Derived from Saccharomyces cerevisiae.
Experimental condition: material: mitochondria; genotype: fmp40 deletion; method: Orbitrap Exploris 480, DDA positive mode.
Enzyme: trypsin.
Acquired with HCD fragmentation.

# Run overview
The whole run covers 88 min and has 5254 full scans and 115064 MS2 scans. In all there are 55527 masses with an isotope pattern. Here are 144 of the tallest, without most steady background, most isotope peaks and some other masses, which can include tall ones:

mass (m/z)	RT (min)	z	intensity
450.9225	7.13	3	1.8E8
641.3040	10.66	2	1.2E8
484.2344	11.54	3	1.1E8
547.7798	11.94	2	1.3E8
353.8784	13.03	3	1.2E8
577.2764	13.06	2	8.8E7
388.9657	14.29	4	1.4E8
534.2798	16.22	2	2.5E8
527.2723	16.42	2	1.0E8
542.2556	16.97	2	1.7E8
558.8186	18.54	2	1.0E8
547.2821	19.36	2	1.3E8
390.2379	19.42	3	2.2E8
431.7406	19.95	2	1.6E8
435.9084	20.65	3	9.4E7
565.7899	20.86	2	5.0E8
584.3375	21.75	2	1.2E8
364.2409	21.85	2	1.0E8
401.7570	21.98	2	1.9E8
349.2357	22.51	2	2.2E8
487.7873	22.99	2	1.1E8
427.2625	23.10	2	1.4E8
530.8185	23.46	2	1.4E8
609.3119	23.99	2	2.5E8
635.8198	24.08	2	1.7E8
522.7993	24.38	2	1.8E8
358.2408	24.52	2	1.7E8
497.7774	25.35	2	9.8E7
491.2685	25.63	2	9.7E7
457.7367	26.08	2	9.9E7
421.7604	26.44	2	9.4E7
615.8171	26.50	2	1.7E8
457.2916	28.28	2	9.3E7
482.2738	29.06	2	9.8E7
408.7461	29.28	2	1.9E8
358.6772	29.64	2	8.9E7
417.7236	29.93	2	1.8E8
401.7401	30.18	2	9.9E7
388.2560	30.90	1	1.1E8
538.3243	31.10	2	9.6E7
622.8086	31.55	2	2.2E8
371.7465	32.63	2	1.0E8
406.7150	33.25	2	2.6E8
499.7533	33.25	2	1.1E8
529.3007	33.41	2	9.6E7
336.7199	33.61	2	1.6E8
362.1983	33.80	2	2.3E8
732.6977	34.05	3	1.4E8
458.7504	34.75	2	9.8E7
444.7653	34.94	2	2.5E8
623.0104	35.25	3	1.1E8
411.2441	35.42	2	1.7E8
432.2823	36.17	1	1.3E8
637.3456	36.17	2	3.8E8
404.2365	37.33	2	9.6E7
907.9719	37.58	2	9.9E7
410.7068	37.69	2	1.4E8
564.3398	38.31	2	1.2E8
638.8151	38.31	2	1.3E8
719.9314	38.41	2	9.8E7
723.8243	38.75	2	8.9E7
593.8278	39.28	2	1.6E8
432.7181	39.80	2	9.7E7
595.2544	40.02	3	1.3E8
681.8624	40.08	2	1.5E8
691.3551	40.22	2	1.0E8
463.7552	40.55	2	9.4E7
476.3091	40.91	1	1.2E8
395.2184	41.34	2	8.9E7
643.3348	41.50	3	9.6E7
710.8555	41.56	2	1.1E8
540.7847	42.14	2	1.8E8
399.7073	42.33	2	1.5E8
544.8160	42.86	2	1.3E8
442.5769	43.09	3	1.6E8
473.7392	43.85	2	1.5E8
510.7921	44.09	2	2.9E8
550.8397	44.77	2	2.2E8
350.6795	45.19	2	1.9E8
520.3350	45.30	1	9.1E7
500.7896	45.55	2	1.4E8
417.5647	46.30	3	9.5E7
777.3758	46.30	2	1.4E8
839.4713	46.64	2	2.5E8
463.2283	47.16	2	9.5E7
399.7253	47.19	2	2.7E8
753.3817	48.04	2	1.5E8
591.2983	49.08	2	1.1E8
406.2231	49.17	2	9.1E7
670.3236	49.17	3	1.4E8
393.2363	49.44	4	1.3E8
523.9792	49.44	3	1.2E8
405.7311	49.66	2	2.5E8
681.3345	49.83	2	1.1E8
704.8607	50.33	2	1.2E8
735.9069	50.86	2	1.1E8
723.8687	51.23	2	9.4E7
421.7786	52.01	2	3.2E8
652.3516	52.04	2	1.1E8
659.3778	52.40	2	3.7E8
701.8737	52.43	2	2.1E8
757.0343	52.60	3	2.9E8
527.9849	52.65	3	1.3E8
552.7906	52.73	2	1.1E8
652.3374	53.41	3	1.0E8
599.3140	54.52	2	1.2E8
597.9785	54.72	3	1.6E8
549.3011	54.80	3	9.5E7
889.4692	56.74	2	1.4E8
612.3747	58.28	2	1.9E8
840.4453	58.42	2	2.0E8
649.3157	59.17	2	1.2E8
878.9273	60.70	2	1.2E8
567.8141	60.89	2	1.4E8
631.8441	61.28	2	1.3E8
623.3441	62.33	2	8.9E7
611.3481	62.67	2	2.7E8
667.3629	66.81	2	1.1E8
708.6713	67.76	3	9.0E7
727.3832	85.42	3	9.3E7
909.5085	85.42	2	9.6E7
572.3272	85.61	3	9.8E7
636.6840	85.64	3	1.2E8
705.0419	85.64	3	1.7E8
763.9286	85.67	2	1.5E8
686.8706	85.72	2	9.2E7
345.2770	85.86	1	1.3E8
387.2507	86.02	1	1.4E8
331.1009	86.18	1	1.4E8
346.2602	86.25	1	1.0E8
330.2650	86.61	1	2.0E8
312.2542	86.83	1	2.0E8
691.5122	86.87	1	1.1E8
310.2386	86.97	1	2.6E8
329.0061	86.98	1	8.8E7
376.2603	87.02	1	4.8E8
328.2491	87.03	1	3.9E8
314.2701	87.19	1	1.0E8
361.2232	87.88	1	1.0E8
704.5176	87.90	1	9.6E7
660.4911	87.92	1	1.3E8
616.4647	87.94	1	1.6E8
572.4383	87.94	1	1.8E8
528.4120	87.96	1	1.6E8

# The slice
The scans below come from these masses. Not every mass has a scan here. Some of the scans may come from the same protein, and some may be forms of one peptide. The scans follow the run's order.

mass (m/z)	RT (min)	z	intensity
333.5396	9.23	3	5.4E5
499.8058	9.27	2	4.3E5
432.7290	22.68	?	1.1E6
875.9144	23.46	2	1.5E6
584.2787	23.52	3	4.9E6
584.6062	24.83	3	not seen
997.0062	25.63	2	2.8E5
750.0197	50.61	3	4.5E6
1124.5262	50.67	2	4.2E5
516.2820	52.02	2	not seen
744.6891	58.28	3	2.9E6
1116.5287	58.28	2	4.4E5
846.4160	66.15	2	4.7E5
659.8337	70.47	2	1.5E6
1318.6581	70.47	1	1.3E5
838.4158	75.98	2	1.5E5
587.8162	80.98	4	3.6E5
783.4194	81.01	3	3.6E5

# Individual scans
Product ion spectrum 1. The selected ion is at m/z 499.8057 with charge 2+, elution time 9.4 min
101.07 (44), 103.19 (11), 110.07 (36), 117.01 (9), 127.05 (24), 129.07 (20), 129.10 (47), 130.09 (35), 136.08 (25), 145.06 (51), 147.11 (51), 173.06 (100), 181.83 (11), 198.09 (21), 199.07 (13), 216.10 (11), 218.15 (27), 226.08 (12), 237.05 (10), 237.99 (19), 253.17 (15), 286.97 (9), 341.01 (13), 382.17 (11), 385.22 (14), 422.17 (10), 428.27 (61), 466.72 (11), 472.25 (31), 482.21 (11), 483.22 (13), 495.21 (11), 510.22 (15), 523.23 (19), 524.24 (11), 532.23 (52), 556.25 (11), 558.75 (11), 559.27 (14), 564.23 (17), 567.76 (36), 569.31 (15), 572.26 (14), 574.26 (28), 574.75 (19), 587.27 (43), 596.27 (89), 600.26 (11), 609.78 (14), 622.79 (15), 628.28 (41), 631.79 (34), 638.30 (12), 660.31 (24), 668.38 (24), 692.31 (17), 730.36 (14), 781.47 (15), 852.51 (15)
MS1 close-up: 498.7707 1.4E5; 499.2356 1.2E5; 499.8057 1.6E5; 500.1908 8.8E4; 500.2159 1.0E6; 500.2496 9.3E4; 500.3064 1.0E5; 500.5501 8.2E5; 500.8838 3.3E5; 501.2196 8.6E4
Annotated peaks: 129.10 -> y(1)-H2O | 130.09 -> y(1)-NH3 | 147.11 -> y(1) | 218.15 -> y(2) | 253.17 -> b(2)-NH3 | 472.25 -> b(4) | 569.31 -> b(5) | 668.38 -> b(6) | 781.47 -> b(7) | 852.51 -> b(8)
Match: IRSDPVLAK
How sure: secure, 99%
Close rivals: none
Source protein: Mitochondrial import receptor subunit TOM70 (TOM70, P07213)

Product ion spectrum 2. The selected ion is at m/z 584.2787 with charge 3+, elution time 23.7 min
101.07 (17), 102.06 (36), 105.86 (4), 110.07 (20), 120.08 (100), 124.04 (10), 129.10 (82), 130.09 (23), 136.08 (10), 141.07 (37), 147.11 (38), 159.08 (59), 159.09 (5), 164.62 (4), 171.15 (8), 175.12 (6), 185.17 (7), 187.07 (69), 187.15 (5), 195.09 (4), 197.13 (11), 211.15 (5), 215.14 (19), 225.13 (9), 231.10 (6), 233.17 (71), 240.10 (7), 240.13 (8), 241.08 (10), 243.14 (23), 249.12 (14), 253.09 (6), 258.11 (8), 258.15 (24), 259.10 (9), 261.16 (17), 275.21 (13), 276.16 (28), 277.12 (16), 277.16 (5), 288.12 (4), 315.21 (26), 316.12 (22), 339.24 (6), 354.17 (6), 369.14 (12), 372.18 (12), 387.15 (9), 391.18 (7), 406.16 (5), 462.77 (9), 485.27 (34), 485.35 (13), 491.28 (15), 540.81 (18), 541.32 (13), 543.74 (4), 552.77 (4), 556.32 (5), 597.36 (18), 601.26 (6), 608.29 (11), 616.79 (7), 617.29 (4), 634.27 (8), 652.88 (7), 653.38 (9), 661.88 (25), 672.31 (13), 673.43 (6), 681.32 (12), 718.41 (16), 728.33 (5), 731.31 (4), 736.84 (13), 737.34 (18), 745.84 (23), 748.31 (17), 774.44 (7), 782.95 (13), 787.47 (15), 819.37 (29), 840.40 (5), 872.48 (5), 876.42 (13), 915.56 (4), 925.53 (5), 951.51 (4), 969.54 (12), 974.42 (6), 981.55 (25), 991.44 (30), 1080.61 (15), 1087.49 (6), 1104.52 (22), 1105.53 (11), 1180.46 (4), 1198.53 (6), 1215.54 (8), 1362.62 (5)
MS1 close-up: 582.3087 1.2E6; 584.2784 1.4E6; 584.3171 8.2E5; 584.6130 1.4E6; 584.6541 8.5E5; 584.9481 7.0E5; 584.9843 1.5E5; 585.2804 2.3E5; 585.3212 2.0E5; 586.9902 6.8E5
Annotated peaks: 101.07 -> Q immonium | 102.06 -> E immonium | 120.08 -> F immonium | 129.10 -> y(1)-H2O | 130.09 -> y(1)-NH3 | 147.11 -> y(1) | 233.17 -> a(2) | 258.15 -> y(2)-H2O | 261.16 -> b(2) | 276.16 -> y(2) | 369.14 -> EEQ-H2O internal | 387.15 -> EEQ internal | 391.18 -> y(3) | 406.16 -> FEE internal | 552.77 -> y(9)++ | 608.29 -> y(10)-NH3++ | 616.79 -> y(10)++ | 634.27 -> y(5) | 672.31 -> b(11)-NH3++ | 681.32 -> y(11)++ | 736.84 -> y(12)-H2O++ | 737.34 -> y(12)-H2O++ M+1 | 745.84 -> y(12)++ | 748.31 -> y(6) | 819.37 -> y(13)++ | 876.42 -> y(7) | 974.42 -> y(8)-NH3 | 991.44 -> y(8) | 1087.49 -> y(9)-NH3 | 1104.52 -> y(9) | 1215.54 -> y(10)-NH3
Match: LFEEQLDKNNEDEK
How sure: secure, 99%
Close rivals: none
Source protein: Mitochondrial import receptor subunit TOM70 (TOM70, P07213)

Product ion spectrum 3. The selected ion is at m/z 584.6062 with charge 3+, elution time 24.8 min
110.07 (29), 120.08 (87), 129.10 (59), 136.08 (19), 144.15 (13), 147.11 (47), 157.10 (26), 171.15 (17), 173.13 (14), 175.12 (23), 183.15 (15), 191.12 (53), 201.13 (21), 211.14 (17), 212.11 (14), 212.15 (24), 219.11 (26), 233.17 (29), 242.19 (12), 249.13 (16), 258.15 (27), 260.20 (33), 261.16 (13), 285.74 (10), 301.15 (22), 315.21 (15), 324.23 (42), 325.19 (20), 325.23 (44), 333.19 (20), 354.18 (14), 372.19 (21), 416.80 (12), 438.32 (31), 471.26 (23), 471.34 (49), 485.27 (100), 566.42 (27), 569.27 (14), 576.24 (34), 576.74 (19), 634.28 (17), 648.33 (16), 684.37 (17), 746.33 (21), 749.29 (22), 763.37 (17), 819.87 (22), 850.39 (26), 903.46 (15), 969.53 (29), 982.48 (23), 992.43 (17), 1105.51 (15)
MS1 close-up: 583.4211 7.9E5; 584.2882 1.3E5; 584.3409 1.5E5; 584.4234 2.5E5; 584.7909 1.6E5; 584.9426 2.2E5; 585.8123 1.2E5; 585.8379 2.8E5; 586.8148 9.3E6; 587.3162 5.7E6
Relative to scan 2, the neutral mass is about 0.98 Da heavier. The peaks in common include that scan's b(2), y(1) and y(5). Moved by the same mass, divided by the ion's charge: scan 2's y(6) to 749.29, y(8) to 992.43, y(9) to 1105.51, y(12)++ to 746.33, y(13)++ to 819.87.
Annotated peaks: 120.08 -> F immonium | 129.10 -> y(1)-H2O | 147.11 -> y(1) | 233.17 -> a(2) | 258.15 -> y(2)-H2O | 261.16 -> b(2) | 372.19 -> b(3)-H2O | 634.28 -> y(5) | 746.33 -> y(12)++ | 749.29 -> y(6) | 819.87 -> y(13)++ | 992.43 -> y(8) | 1105.51 -> y(9)
Match: LFEEQLDKN[Deamidated]NEDEK
How sure: probable, 90%
Close rivals: LFEEQLDKNN[Deamidated]EDEK (outside chance, 5%)
Source protein: Mitochondrial import receptor subunit TOM70 (TOM70, P07213)

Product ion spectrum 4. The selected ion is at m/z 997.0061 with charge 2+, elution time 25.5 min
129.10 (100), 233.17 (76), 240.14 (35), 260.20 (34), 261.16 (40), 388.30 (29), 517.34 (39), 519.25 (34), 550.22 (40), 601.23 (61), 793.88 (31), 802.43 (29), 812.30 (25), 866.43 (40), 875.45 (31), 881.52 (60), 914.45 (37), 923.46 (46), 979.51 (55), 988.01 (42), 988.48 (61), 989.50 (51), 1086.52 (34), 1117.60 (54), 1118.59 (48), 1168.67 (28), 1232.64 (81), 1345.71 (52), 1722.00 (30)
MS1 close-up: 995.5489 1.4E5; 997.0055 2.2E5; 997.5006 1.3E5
Annotated peaks: 129.10 -> y(1)-H2O | 233.17 -> a(2) | 260.20 -> y(2) | 261.16 -> b(2) | 388.30 -> y(3) | 517.34 -> y(4) | 519.25 -> b(4) | 866.43 -> y(14)++ | 875.45 -> y(7) | 914.45 -> b(15)-H2O++ | 923.46 -> b(15)++ | 988.01 -> parent-NH3++ | 989.50 -> y(8) | 1117.60 -> y(9) | 1232.64 -> y(10) | 1345.71 -> y(11)
Match: LFEEQLDKNNEDEKLK at M+1
How sure: secure, 99%
Close rivals: none
Source protein: Mitochondrial import receptor subunit TOM70 (TOM70, P07213)

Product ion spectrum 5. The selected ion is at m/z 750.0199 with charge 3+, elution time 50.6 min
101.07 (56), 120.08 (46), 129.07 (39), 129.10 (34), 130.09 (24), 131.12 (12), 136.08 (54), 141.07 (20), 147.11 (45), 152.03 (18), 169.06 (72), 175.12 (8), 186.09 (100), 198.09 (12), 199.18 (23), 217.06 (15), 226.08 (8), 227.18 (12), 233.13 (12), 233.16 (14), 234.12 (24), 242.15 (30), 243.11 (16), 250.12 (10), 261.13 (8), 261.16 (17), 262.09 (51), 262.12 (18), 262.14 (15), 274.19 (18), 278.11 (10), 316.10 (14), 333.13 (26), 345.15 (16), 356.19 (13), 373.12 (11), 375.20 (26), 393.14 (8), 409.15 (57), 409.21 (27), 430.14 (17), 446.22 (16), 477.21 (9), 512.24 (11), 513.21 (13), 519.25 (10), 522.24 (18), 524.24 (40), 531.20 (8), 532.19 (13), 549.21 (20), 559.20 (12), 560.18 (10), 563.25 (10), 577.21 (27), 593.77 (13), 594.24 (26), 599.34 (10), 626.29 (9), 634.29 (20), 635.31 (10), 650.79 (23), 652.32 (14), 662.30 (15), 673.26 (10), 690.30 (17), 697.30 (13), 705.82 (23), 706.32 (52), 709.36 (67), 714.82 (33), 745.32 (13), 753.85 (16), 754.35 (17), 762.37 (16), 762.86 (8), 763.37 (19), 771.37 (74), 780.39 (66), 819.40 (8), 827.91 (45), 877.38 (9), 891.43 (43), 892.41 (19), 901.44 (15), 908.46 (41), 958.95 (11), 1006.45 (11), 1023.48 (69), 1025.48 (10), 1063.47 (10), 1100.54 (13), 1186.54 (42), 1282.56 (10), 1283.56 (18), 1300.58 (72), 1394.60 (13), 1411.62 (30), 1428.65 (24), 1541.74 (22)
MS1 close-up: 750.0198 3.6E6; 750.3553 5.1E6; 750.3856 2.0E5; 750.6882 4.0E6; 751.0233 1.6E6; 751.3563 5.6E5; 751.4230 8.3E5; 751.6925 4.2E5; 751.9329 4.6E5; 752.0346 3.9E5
Annotated peaks: 101.07 -> Q immonium | 120.08 -> F immonium | 129.07 -> AG internal | 129.10 -> y(1)-H2O | 130.09 -> y(1)-NH3 | 136.08 -> Y immonium | 147.11 -> y(1) | 169.06 -> b(2)-NH3 | 186.09 -> b(2) | 199.18 -> IL-CO internal | 227.18 -> IL internal | 233.16 -> FI-CO internal | 234.12 -> NF-CO internal | 242.15 -> LQ internal | 243.11 -> QN internal | 250.12 -> NY-CO internal | 261.16 -> FI internal | 262.09 -> M[Oxidation]N internal | 262.12 -> NF internal | 262.14 -> y(2) | 278.11 -> NY internal | 316.10 -> b(3)-NH3 | 333.13 -> b(3) | 356.19 -> LQN internal | 375.20 -> NFI internal | 409.15 -> M[Oxidation]NF internal | 409.21 -> y(3) | 430.14 -> b(4)-NH3 | 446.22 -> y(8)-NH3++ | 512.24 -> y(9)++ | 522.24 -> M[Oxidation]NFI internal | 524.24 -> y(4) | 577.21 -> b(5)-NH3 | 593.77 -> y(10)++ | 594.24 -> b(5) | 635.31 -> y(5)-NH3 | 650.79 -> y(11)++ | 652.32 -> y(5) | 690.30 -> b(6)-NH3 | 705.82 -> y(12)-H2O++ | 706.32 -> y(12)-NH3++ | 709.36 -> y(6) | 714.82 -> y(12)++ | 762.37 -> y(7)-H2O | 762.86 -> y(13)-NH3++ | 763.37 -> y(7)-NH3 | 771.37 -> y(13)++ | 780.39 -> y(7) | 819.40 -> y(14)-NH3++ | 827.91 -> y(14)++ | 891.43 -> y(8)-NH3 | 901.44 -> y(15)++ | 908.46 -> y(8) | 1006.45 -> y(9)-NH3 | 1023.48 -> y(9) | 1186.54 -> y(10) | 1282.56 -> y(11)-H2O | 1283.56 -> y(11)-NH3 | 1300.58 -> y(11) | 1411.62 -> y(12)-NH3 | 1428.65 -> y(12) | 1541.74 -> y(13)
Match: GQM[Oxidation]NFILQNYDQAGKDFDK
How sure: secure, 99%
Close rivals: none
Source protein: Mitochondrial import receptor subunit TOM70 (TOM70, P07213)

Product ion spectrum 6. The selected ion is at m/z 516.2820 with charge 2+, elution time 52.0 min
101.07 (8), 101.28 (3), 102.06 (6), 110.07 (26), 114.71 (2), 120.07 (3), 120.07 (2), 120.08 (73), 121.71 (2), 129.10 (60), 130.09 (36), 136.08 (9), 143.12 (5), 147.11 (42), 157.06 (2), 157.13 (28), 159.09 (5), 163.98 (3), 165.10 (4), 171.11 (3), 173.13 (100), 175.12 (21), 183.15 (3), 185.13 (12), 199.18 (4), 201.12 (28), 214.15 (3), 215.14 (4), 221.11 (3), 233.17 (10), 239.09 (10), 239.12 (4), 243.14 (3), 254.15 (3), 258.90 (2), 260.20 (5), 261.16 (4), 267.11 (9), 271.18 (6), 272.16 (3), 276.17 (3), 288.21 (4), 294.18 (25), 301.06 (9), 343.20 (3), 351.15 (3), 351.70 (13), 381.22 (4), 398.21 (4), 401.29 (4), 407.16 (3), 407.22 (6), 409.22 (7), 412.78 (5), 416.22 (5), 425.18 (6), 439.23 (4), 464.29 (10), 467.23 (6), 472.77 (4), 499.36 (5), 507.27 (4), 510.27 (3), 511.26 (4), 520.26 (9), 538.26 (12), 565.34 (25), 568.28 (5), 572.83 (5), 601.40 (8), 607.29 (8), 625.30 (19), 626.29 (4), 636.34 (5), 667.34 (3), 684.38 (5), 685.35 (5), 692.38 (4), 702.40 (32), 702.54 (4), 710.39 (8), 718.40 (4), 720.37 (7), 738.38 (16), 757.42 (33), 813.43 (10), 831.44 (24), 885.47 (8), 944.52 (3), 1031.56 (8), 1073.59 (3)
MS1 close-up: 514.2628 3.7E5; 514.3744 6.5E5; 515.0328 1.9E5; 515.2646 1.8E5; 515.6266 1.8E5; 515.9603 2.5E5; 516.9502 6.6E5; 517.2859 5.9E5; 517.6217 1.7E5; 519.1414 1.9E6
Annotated peaks: 102.06 -> E immonium | 110.07 -> H immonium | 120.08 -> F immonium | 129.10 -> y(1)-H2O | 130.09 -> y(1)-NH3 | 143.12 -> GI-CO internal | 147.11 -> y(1) | 171.11 -> GI internal | 173.13 -> a(2) | 201.12 -> b(2) | 215.14 -> LE-CO internal | 221.11 -> HT-H2O internal | 233.17 -> IF-CO internal | 239.12 -> HT internal | 243.14 -> LE internal | 254.15 -> TGI-H2O internal | 261.16 -> IF internal | 267.11 -> EH internal | 272.16 -> TGI internal | 276.17 -> y(2)-H2O | 294.18 -> y(2) | 351.70 -> y(6)++ | 407.22 -> y(7)-H2O++ | 409.22 -> HTGI internal | 416.22 -> y(7)++ | 439.23 -> a(4) | 464.29 -> y(4) | 467.23 -> b(4) | 472.77 -> y(8)++ | 507.27 -> parent-H2O++ | 565.34 -> y(5) | 568.28 -> b(5) | 607.29 -> b(6)-H2O | 625.30 -> b(6) | 684.38 -> y(6)-H2O | 702.40 -> y(6) | 710.39 -> a(7) | 720.37 -> b(7)-H2O | 738.38 -> b(7) | 813.43 -> y(7)-H2O | 831.44 -> y(7) | 944.52 -> y(8) | 1031.56 -> parent
Match: SLEHTGIFK
How sure: secure, 99%
Close rivals: none
Source protein: Mitochondrial import receptor subunit TOM70 (TOM70, P07213)

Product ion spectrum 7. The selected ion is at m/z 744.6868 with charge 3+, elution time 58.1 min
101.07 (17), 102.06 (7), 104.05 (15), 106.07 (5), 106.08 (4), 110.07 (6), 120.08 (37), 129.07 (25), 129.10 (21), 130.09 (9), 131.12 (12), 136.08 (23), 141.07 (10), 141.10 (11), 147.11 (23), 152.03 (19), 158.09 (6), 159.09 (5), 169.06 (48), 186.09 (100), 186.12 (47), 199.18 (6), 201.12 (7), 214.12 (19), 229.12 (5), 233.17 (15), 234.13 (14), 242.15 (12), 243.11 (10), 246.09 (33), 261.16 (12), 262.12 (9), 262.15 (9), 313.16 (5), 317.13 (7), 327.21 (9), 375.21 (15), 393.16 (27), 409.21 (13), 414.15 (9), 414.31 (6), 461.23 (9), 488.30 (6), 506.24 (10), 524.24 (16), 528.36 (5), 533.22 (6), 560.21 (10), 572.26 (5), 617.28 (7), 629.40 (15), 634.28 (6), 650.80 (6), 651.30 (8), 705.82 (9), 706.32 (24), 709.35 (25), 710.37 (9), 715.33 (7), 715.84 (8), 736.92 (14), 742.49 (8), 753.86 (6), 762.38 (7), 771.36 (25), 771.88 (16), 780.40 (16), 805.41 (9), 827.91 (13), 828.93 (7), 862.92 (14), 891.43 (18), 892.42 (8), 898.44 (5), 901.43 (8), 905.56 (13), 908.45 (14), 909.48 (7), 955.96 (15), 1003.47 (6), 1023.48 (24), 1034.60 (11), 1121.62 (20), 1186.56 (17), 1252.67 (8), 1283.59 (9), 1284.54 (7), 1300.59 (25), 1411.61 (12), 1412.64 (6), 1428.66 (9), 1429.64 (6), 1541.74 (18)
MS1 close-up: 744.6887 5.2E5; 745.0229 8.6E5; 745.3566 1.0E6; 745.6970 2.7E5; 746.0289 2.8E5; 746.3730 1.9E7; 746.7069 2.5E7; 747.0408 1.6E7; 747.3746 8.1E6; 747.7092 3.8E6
Against scan 5, this peptide measures about 16.00 Da lighter. Recurring here: scan 5's y(10), y(11), y(11)++, y(12), y(13), y(13)++, y(14)++ and y(15)++. Shifted by that mass: scan 5's b(3) to 317.13.
Annotated peaks: 101.07 -> Q immonium | 104.05 -> M immonium | 120.08 -> F immonium | 129.07 -> AG internal | 129.10 -> y(1)-H2O | 130.09 -> y(1)-NH3 | 136.08 -> Y immonium | 147.11 -> y(1) | 158.09 -> a(2) | 169.06 -> b(2)-NH3 | 186.09 -> b(2) | 186.12 -> GK internal | 233.17 -> FI-CO internal | 242.15 -> LQ internal | 243.11 -> QN internal | 246.09 -> MN internal | 261.16 -> FI internal | 262.15 -> y(2) | 317.13 -> b(3) | 375.21 -> NFI internal | 393.16 -> MNF internal | 409.21 -> y(3) | 414.15 -> b(4)-NH3 | 524.24 -> y(4) | 650.80 -> y(11)++ | 651.30 -> y(11)++ M+1 | 705.82 -> y(12)-H2O++ | 706.32 -> y(12)-NH3++ | 709.35 -> y(6) | 762.38 -> y(7)-H2O | 771.36 -> y(13)++ | 780.40 -> y(7) | 827.91 -> y(14)++ | 891.43 -> y(8)-NH3 | 901.43 -> y(15)++ | 908.45 -> y(8) | 1023.48 -> y(9) | 1186.56 -> y(10) | 1300.59 -> y(11) | 1411.61 -> y(12)-NH3 | 1428.66 -> y(12) | 1541.74 -> y(13)
Match: GQMNFILQNYDQAGKDFDK
How sure: secure, 99%
Close rivals: none
Source protein: Mitochondrial import receptor subunit TOM70 (TOM70, P07213)

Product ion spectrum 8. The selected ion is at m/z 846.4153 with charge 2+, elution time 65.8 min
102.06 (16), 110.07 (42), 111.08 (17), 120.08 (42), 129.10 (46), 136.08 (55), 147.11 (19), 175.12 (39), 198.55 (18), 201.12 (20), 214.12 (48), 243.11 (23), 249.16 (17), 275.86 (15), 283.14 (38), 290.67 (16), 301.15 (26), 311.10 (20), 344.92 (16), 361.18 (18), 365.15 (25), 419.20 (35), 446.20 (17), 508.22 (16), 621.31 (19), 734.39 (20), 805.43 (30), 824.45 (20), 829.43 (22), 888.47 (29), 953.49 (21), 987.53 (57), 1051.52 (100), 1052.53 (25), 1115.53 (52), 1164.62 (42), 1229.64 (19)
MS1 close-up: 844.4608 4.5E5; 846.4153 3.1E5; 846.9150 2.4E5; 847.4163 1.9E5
Annotated peaks: 136.08 -> Y immonium | 175.12 -> y(1) | 214.12 -> b(2) | 283.14 -> b(3)-H2O | 301.15 -> b(3) | 361.18 -> y(3) | 365.15 -> NSY internal | 508.22 -> y(4) | 621.31 -> y(5) | 734.39 -> y(6) | 805.43 -> y(7) | 888.47 -> y(8)-CH4SO | 1115.53 -> y(9)
Match: VNSYIYM[Oxidation]ALIM[Oxidation]ADR
How sure: secure, 99%
Close rivals: none
Source protein: Mitochondrial import receptor subunit TOM70 (TOM70, P07213)

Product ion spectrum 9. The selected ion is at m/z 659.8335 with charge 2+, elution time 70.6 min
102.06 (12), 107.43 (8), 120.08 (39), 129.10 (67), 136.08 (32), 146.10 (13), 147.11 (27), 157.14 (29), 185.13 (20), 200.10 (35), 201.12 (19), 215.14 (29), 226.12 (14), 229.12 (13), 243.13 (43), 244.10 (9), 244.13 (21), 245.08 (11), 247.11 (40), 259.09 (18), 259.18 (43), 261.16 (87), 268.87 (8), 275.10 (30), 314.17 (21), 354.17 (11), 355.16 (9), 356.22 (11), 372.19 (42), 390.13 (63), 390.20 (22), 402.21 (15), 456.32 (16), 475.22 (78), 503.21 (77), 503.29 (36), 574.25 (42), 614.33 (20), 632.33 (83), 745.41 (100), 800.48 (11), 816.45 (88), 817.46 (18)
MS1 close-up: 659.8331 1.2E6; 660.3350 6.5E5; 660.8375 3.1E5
Annotated peaks: 102.06 -> E immonium | 129.10 -> y(1)-H2O | 136.08 -> Y immonium | 147.11 -> y(1) | 157.14 -> LA-CO internal | 185.13 -> LA internal | 201.12 -> DL-CO internal | 215.14 -> IE-CO internal | 229.12 -> DL internal | 243.13 -> IE internal | 244.13 -> y(2)-NH3 | 247.11 -> a(2) | 261.16 -> y(2) | 275.10 -> b(2) | 314.17 -> AIE internal | 356.22 -> IEL internal | 372.19 -> y(3)-H2O | 390.13 -> b(3) | 390.20 -> y(3) | 503.29 -> y(4) | 574.25 -> b(5) | 614.33 -> y(5)-H2O | 632.33 -> y(5) | 745.41 -> y(6) | 816.45 -> y(7)
Match: [Gln->pyro-Glu]-QYDLAIELENK
How sure: secure, 99%
Close rivals: none
Source protein: Mitochondrial import receptor subunit TOM70 (TOM70, P07213)

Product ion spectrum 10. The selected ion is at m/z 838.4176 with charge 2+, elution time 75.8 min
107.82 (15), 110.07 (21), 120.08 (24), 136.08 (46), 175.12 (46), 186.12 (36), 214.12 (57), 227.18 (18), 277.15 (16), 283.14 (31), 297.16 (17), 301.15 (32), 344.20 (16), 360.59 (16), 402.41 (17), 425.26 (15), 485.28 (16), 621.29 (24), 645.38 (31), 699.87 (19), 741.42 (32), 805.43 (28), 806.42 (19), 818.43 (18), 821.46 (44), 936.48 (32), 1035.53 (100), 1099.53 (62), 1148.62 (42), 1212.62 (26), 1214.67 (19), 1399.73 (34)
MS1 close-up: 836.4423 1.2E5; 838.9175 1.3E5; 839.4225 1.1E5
Relative to scan 8, the neutral mass is about 16.00 Da lighter. The peaks in common include scan 8's b(2), b(3), y(1), y(5) and y(7). Shifted by that mass: that scan's y(9) to 1099.53.
Annotated peaks: 136.08 -> Y immonium | 175.12 -> y(1) | 186.12 -> a(2) | 214.12 -> b(2) | 277.15 -> YI internal | 283.14 -> b(3)-H2O | 301.15 -> b(3) | 621.29 -> y(5) | 805.43 -> y(7) | 806.42 -> parent-CH4SO++ | 936.48 -> y(8) | 1035.53 -> y(9)-CH4SO | 1099.53 -> y(9) | 1148.62 -> y(10)-CH4SO | 1212.62 -> y(10)
Match: VNSYIYMALIM[Oxidation]ADR
How sure: secure, 99%
Close rivals: none
Source protein: Mitochondrial import receptor subunit TOM70 (TOM70, P07213)

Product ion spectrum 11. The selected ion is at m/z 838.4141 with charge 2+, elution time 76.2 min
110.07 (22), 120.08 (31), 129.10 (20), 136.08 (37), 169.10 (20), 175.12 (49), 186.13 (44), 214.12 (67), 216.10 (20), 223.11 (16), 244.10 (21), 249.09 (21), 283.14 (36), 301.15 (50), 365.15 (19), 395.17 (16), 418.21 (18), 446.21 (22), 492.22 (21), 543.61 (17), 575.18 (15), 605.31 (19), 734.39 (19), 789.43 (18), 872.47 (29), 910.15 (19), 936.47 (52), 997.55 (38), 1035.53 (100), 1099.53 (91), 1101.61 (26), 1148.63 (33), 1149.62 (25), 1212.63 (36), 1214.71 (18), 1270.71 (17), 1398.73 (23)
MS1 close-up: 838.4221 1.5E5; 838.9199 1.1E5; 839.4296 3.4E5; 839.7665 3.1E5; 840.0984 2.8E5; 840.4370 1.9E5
Same precursor as scan 10 and at about the same time. A modification may sit on another residue here, which would move the fragments between the two sites. Shared peaks include that scan's b(2), b(3), y(1), y(8), y(9) and y(10).
Annotated peaks: 136.08 -> Y immonium | 175.12 -> y(1) | 186.13 -> a(2) | 214.12 -> b(2) | 283.14 -> b(3)-H2O | 301.15 -> b(3) | 365.15 -> NSY internal | 446.21 -> b(4)-H2O | 492.22 -> y(4) | 605.31 -> y(5) | 789.43 -> y(7) | 872.47 -> y(8)-CH4SO | 936.47 -> y(8) | 1035.53 -> y(9)-CH4SO | 1099.53 -> y(9) | 1212.63 -> y(10)
Match: VNSYIYM[Oxidation]ALIMADR
How sure: secure, 99%
Close rivals: none
Source protein: Mitochondrial import receptor subunit TOM70 (TOM70, P07213)

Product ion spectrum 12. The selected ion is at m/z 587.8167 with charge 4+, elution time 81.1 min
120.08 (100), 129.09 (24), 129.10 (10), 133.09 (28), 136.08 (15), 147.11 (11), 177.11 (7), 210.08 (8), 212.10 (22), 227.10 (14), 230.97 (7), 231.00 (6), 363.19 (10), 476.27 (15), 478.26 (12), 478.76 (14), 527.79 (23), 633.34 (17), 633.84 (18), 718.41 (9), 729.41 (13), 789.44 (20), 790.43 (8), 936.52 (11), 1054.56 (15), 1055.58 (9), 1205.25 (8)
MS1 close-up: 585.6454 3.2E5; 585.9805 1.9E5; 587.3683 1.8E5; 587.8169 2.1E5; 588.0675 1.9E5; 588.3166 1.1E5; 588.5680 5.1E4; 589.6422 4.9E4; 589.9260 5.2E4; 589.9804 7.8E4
Annotated peaks: 120.08 -> F immonium | 129.10 -> y(1)-H2O | 147.11 -> y(1) | 177.11 -> b(4)+++ | 212.10 -> PN internal | 227.10 -> PE internal | 363.19 -> y(3) | 476.27 -> y(4) | 478.26 -> b(8)++ | 478.76 -> b(8)++ M+1 | 527.79 -> b(9)++ | 633.34 -> b(11)++ | 633.84 -> b(11)++ M+1 | 718.41 -> y(6) | 729.41 -> b(6) | 789.44 -> y(7) | 936.52 -> y(8) | 1054.56 -> b(9)
Match: RKFPEAPEVPNFFAEILTDK
How sure: secure, 99%
Close rivals: none
Source protein: Mitochondrial import receptor subunit TOM70 (TOM70, P07213)

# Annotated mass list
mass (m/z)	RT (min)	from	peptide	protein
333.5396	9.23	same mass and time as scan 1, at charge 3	IRSDPVLAK	TOM70
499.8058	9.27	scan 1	IRSDPVLAK	TOM70
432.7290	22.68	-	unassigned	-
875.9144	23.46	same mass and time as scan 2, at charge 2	LFEEQLDKNNEDEK	TOM70
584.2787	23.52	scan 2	LFEEQLDKNNEDEK	TOM70
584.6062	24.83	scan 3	LFEEQLDKN[Deamidated]NEDEK (site uncertain)	TOM70
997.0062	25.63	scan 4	LFEEQLDKNNEDEKLK at M+1	TOM70
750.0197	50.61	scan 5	GQM[Oxidation]NFILQNYDQAGKDFDK	TOM70
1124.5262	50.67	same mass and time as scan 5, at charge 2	GQM[Oxidation]NFILQNYDQAGKDFDK	TOM70
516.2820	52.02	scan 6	SLEHTGIFK	TOM70
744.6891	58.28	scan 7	GQMNFILQNYDQAGKDFDK	TOM70
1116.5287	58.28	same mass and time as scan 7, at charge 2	GQMNFILQNYDQAGKDFDK	TOM70
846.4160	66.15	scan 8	VNSYIYM[Oxidation]ALIM[Oxidation]ADR	TOM70
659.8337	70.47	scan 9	[Gln->pyro-Glu]-QYDLAIELENK	TOM70
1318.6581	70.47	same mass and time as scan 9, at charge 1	[Gln->pyro-Glu]-QYDLAIELENK	TOM70
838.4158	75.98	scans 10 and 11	VNSYIYM[Oxidation]ALIMADR	TOM70
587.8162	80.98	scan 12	RKFPEAPEVPNFFAEILTDK	TOM70
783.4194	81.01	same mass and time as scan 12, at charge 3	RKFPEAPEVPNFFAEILTDK	TOM70

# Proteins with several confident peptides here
- Scans 1, 2, 3, 4, 5, 6, 7, 8, 9, 10, 11 and 12: 8 peptides of Mitochondrial import receptor subunit TOM70 (TOM70, P07213). These scans cover residues 311-326, 332-340, 363-376, 404-422, 459-478, 487-497 and 594-602 of its 617 residues.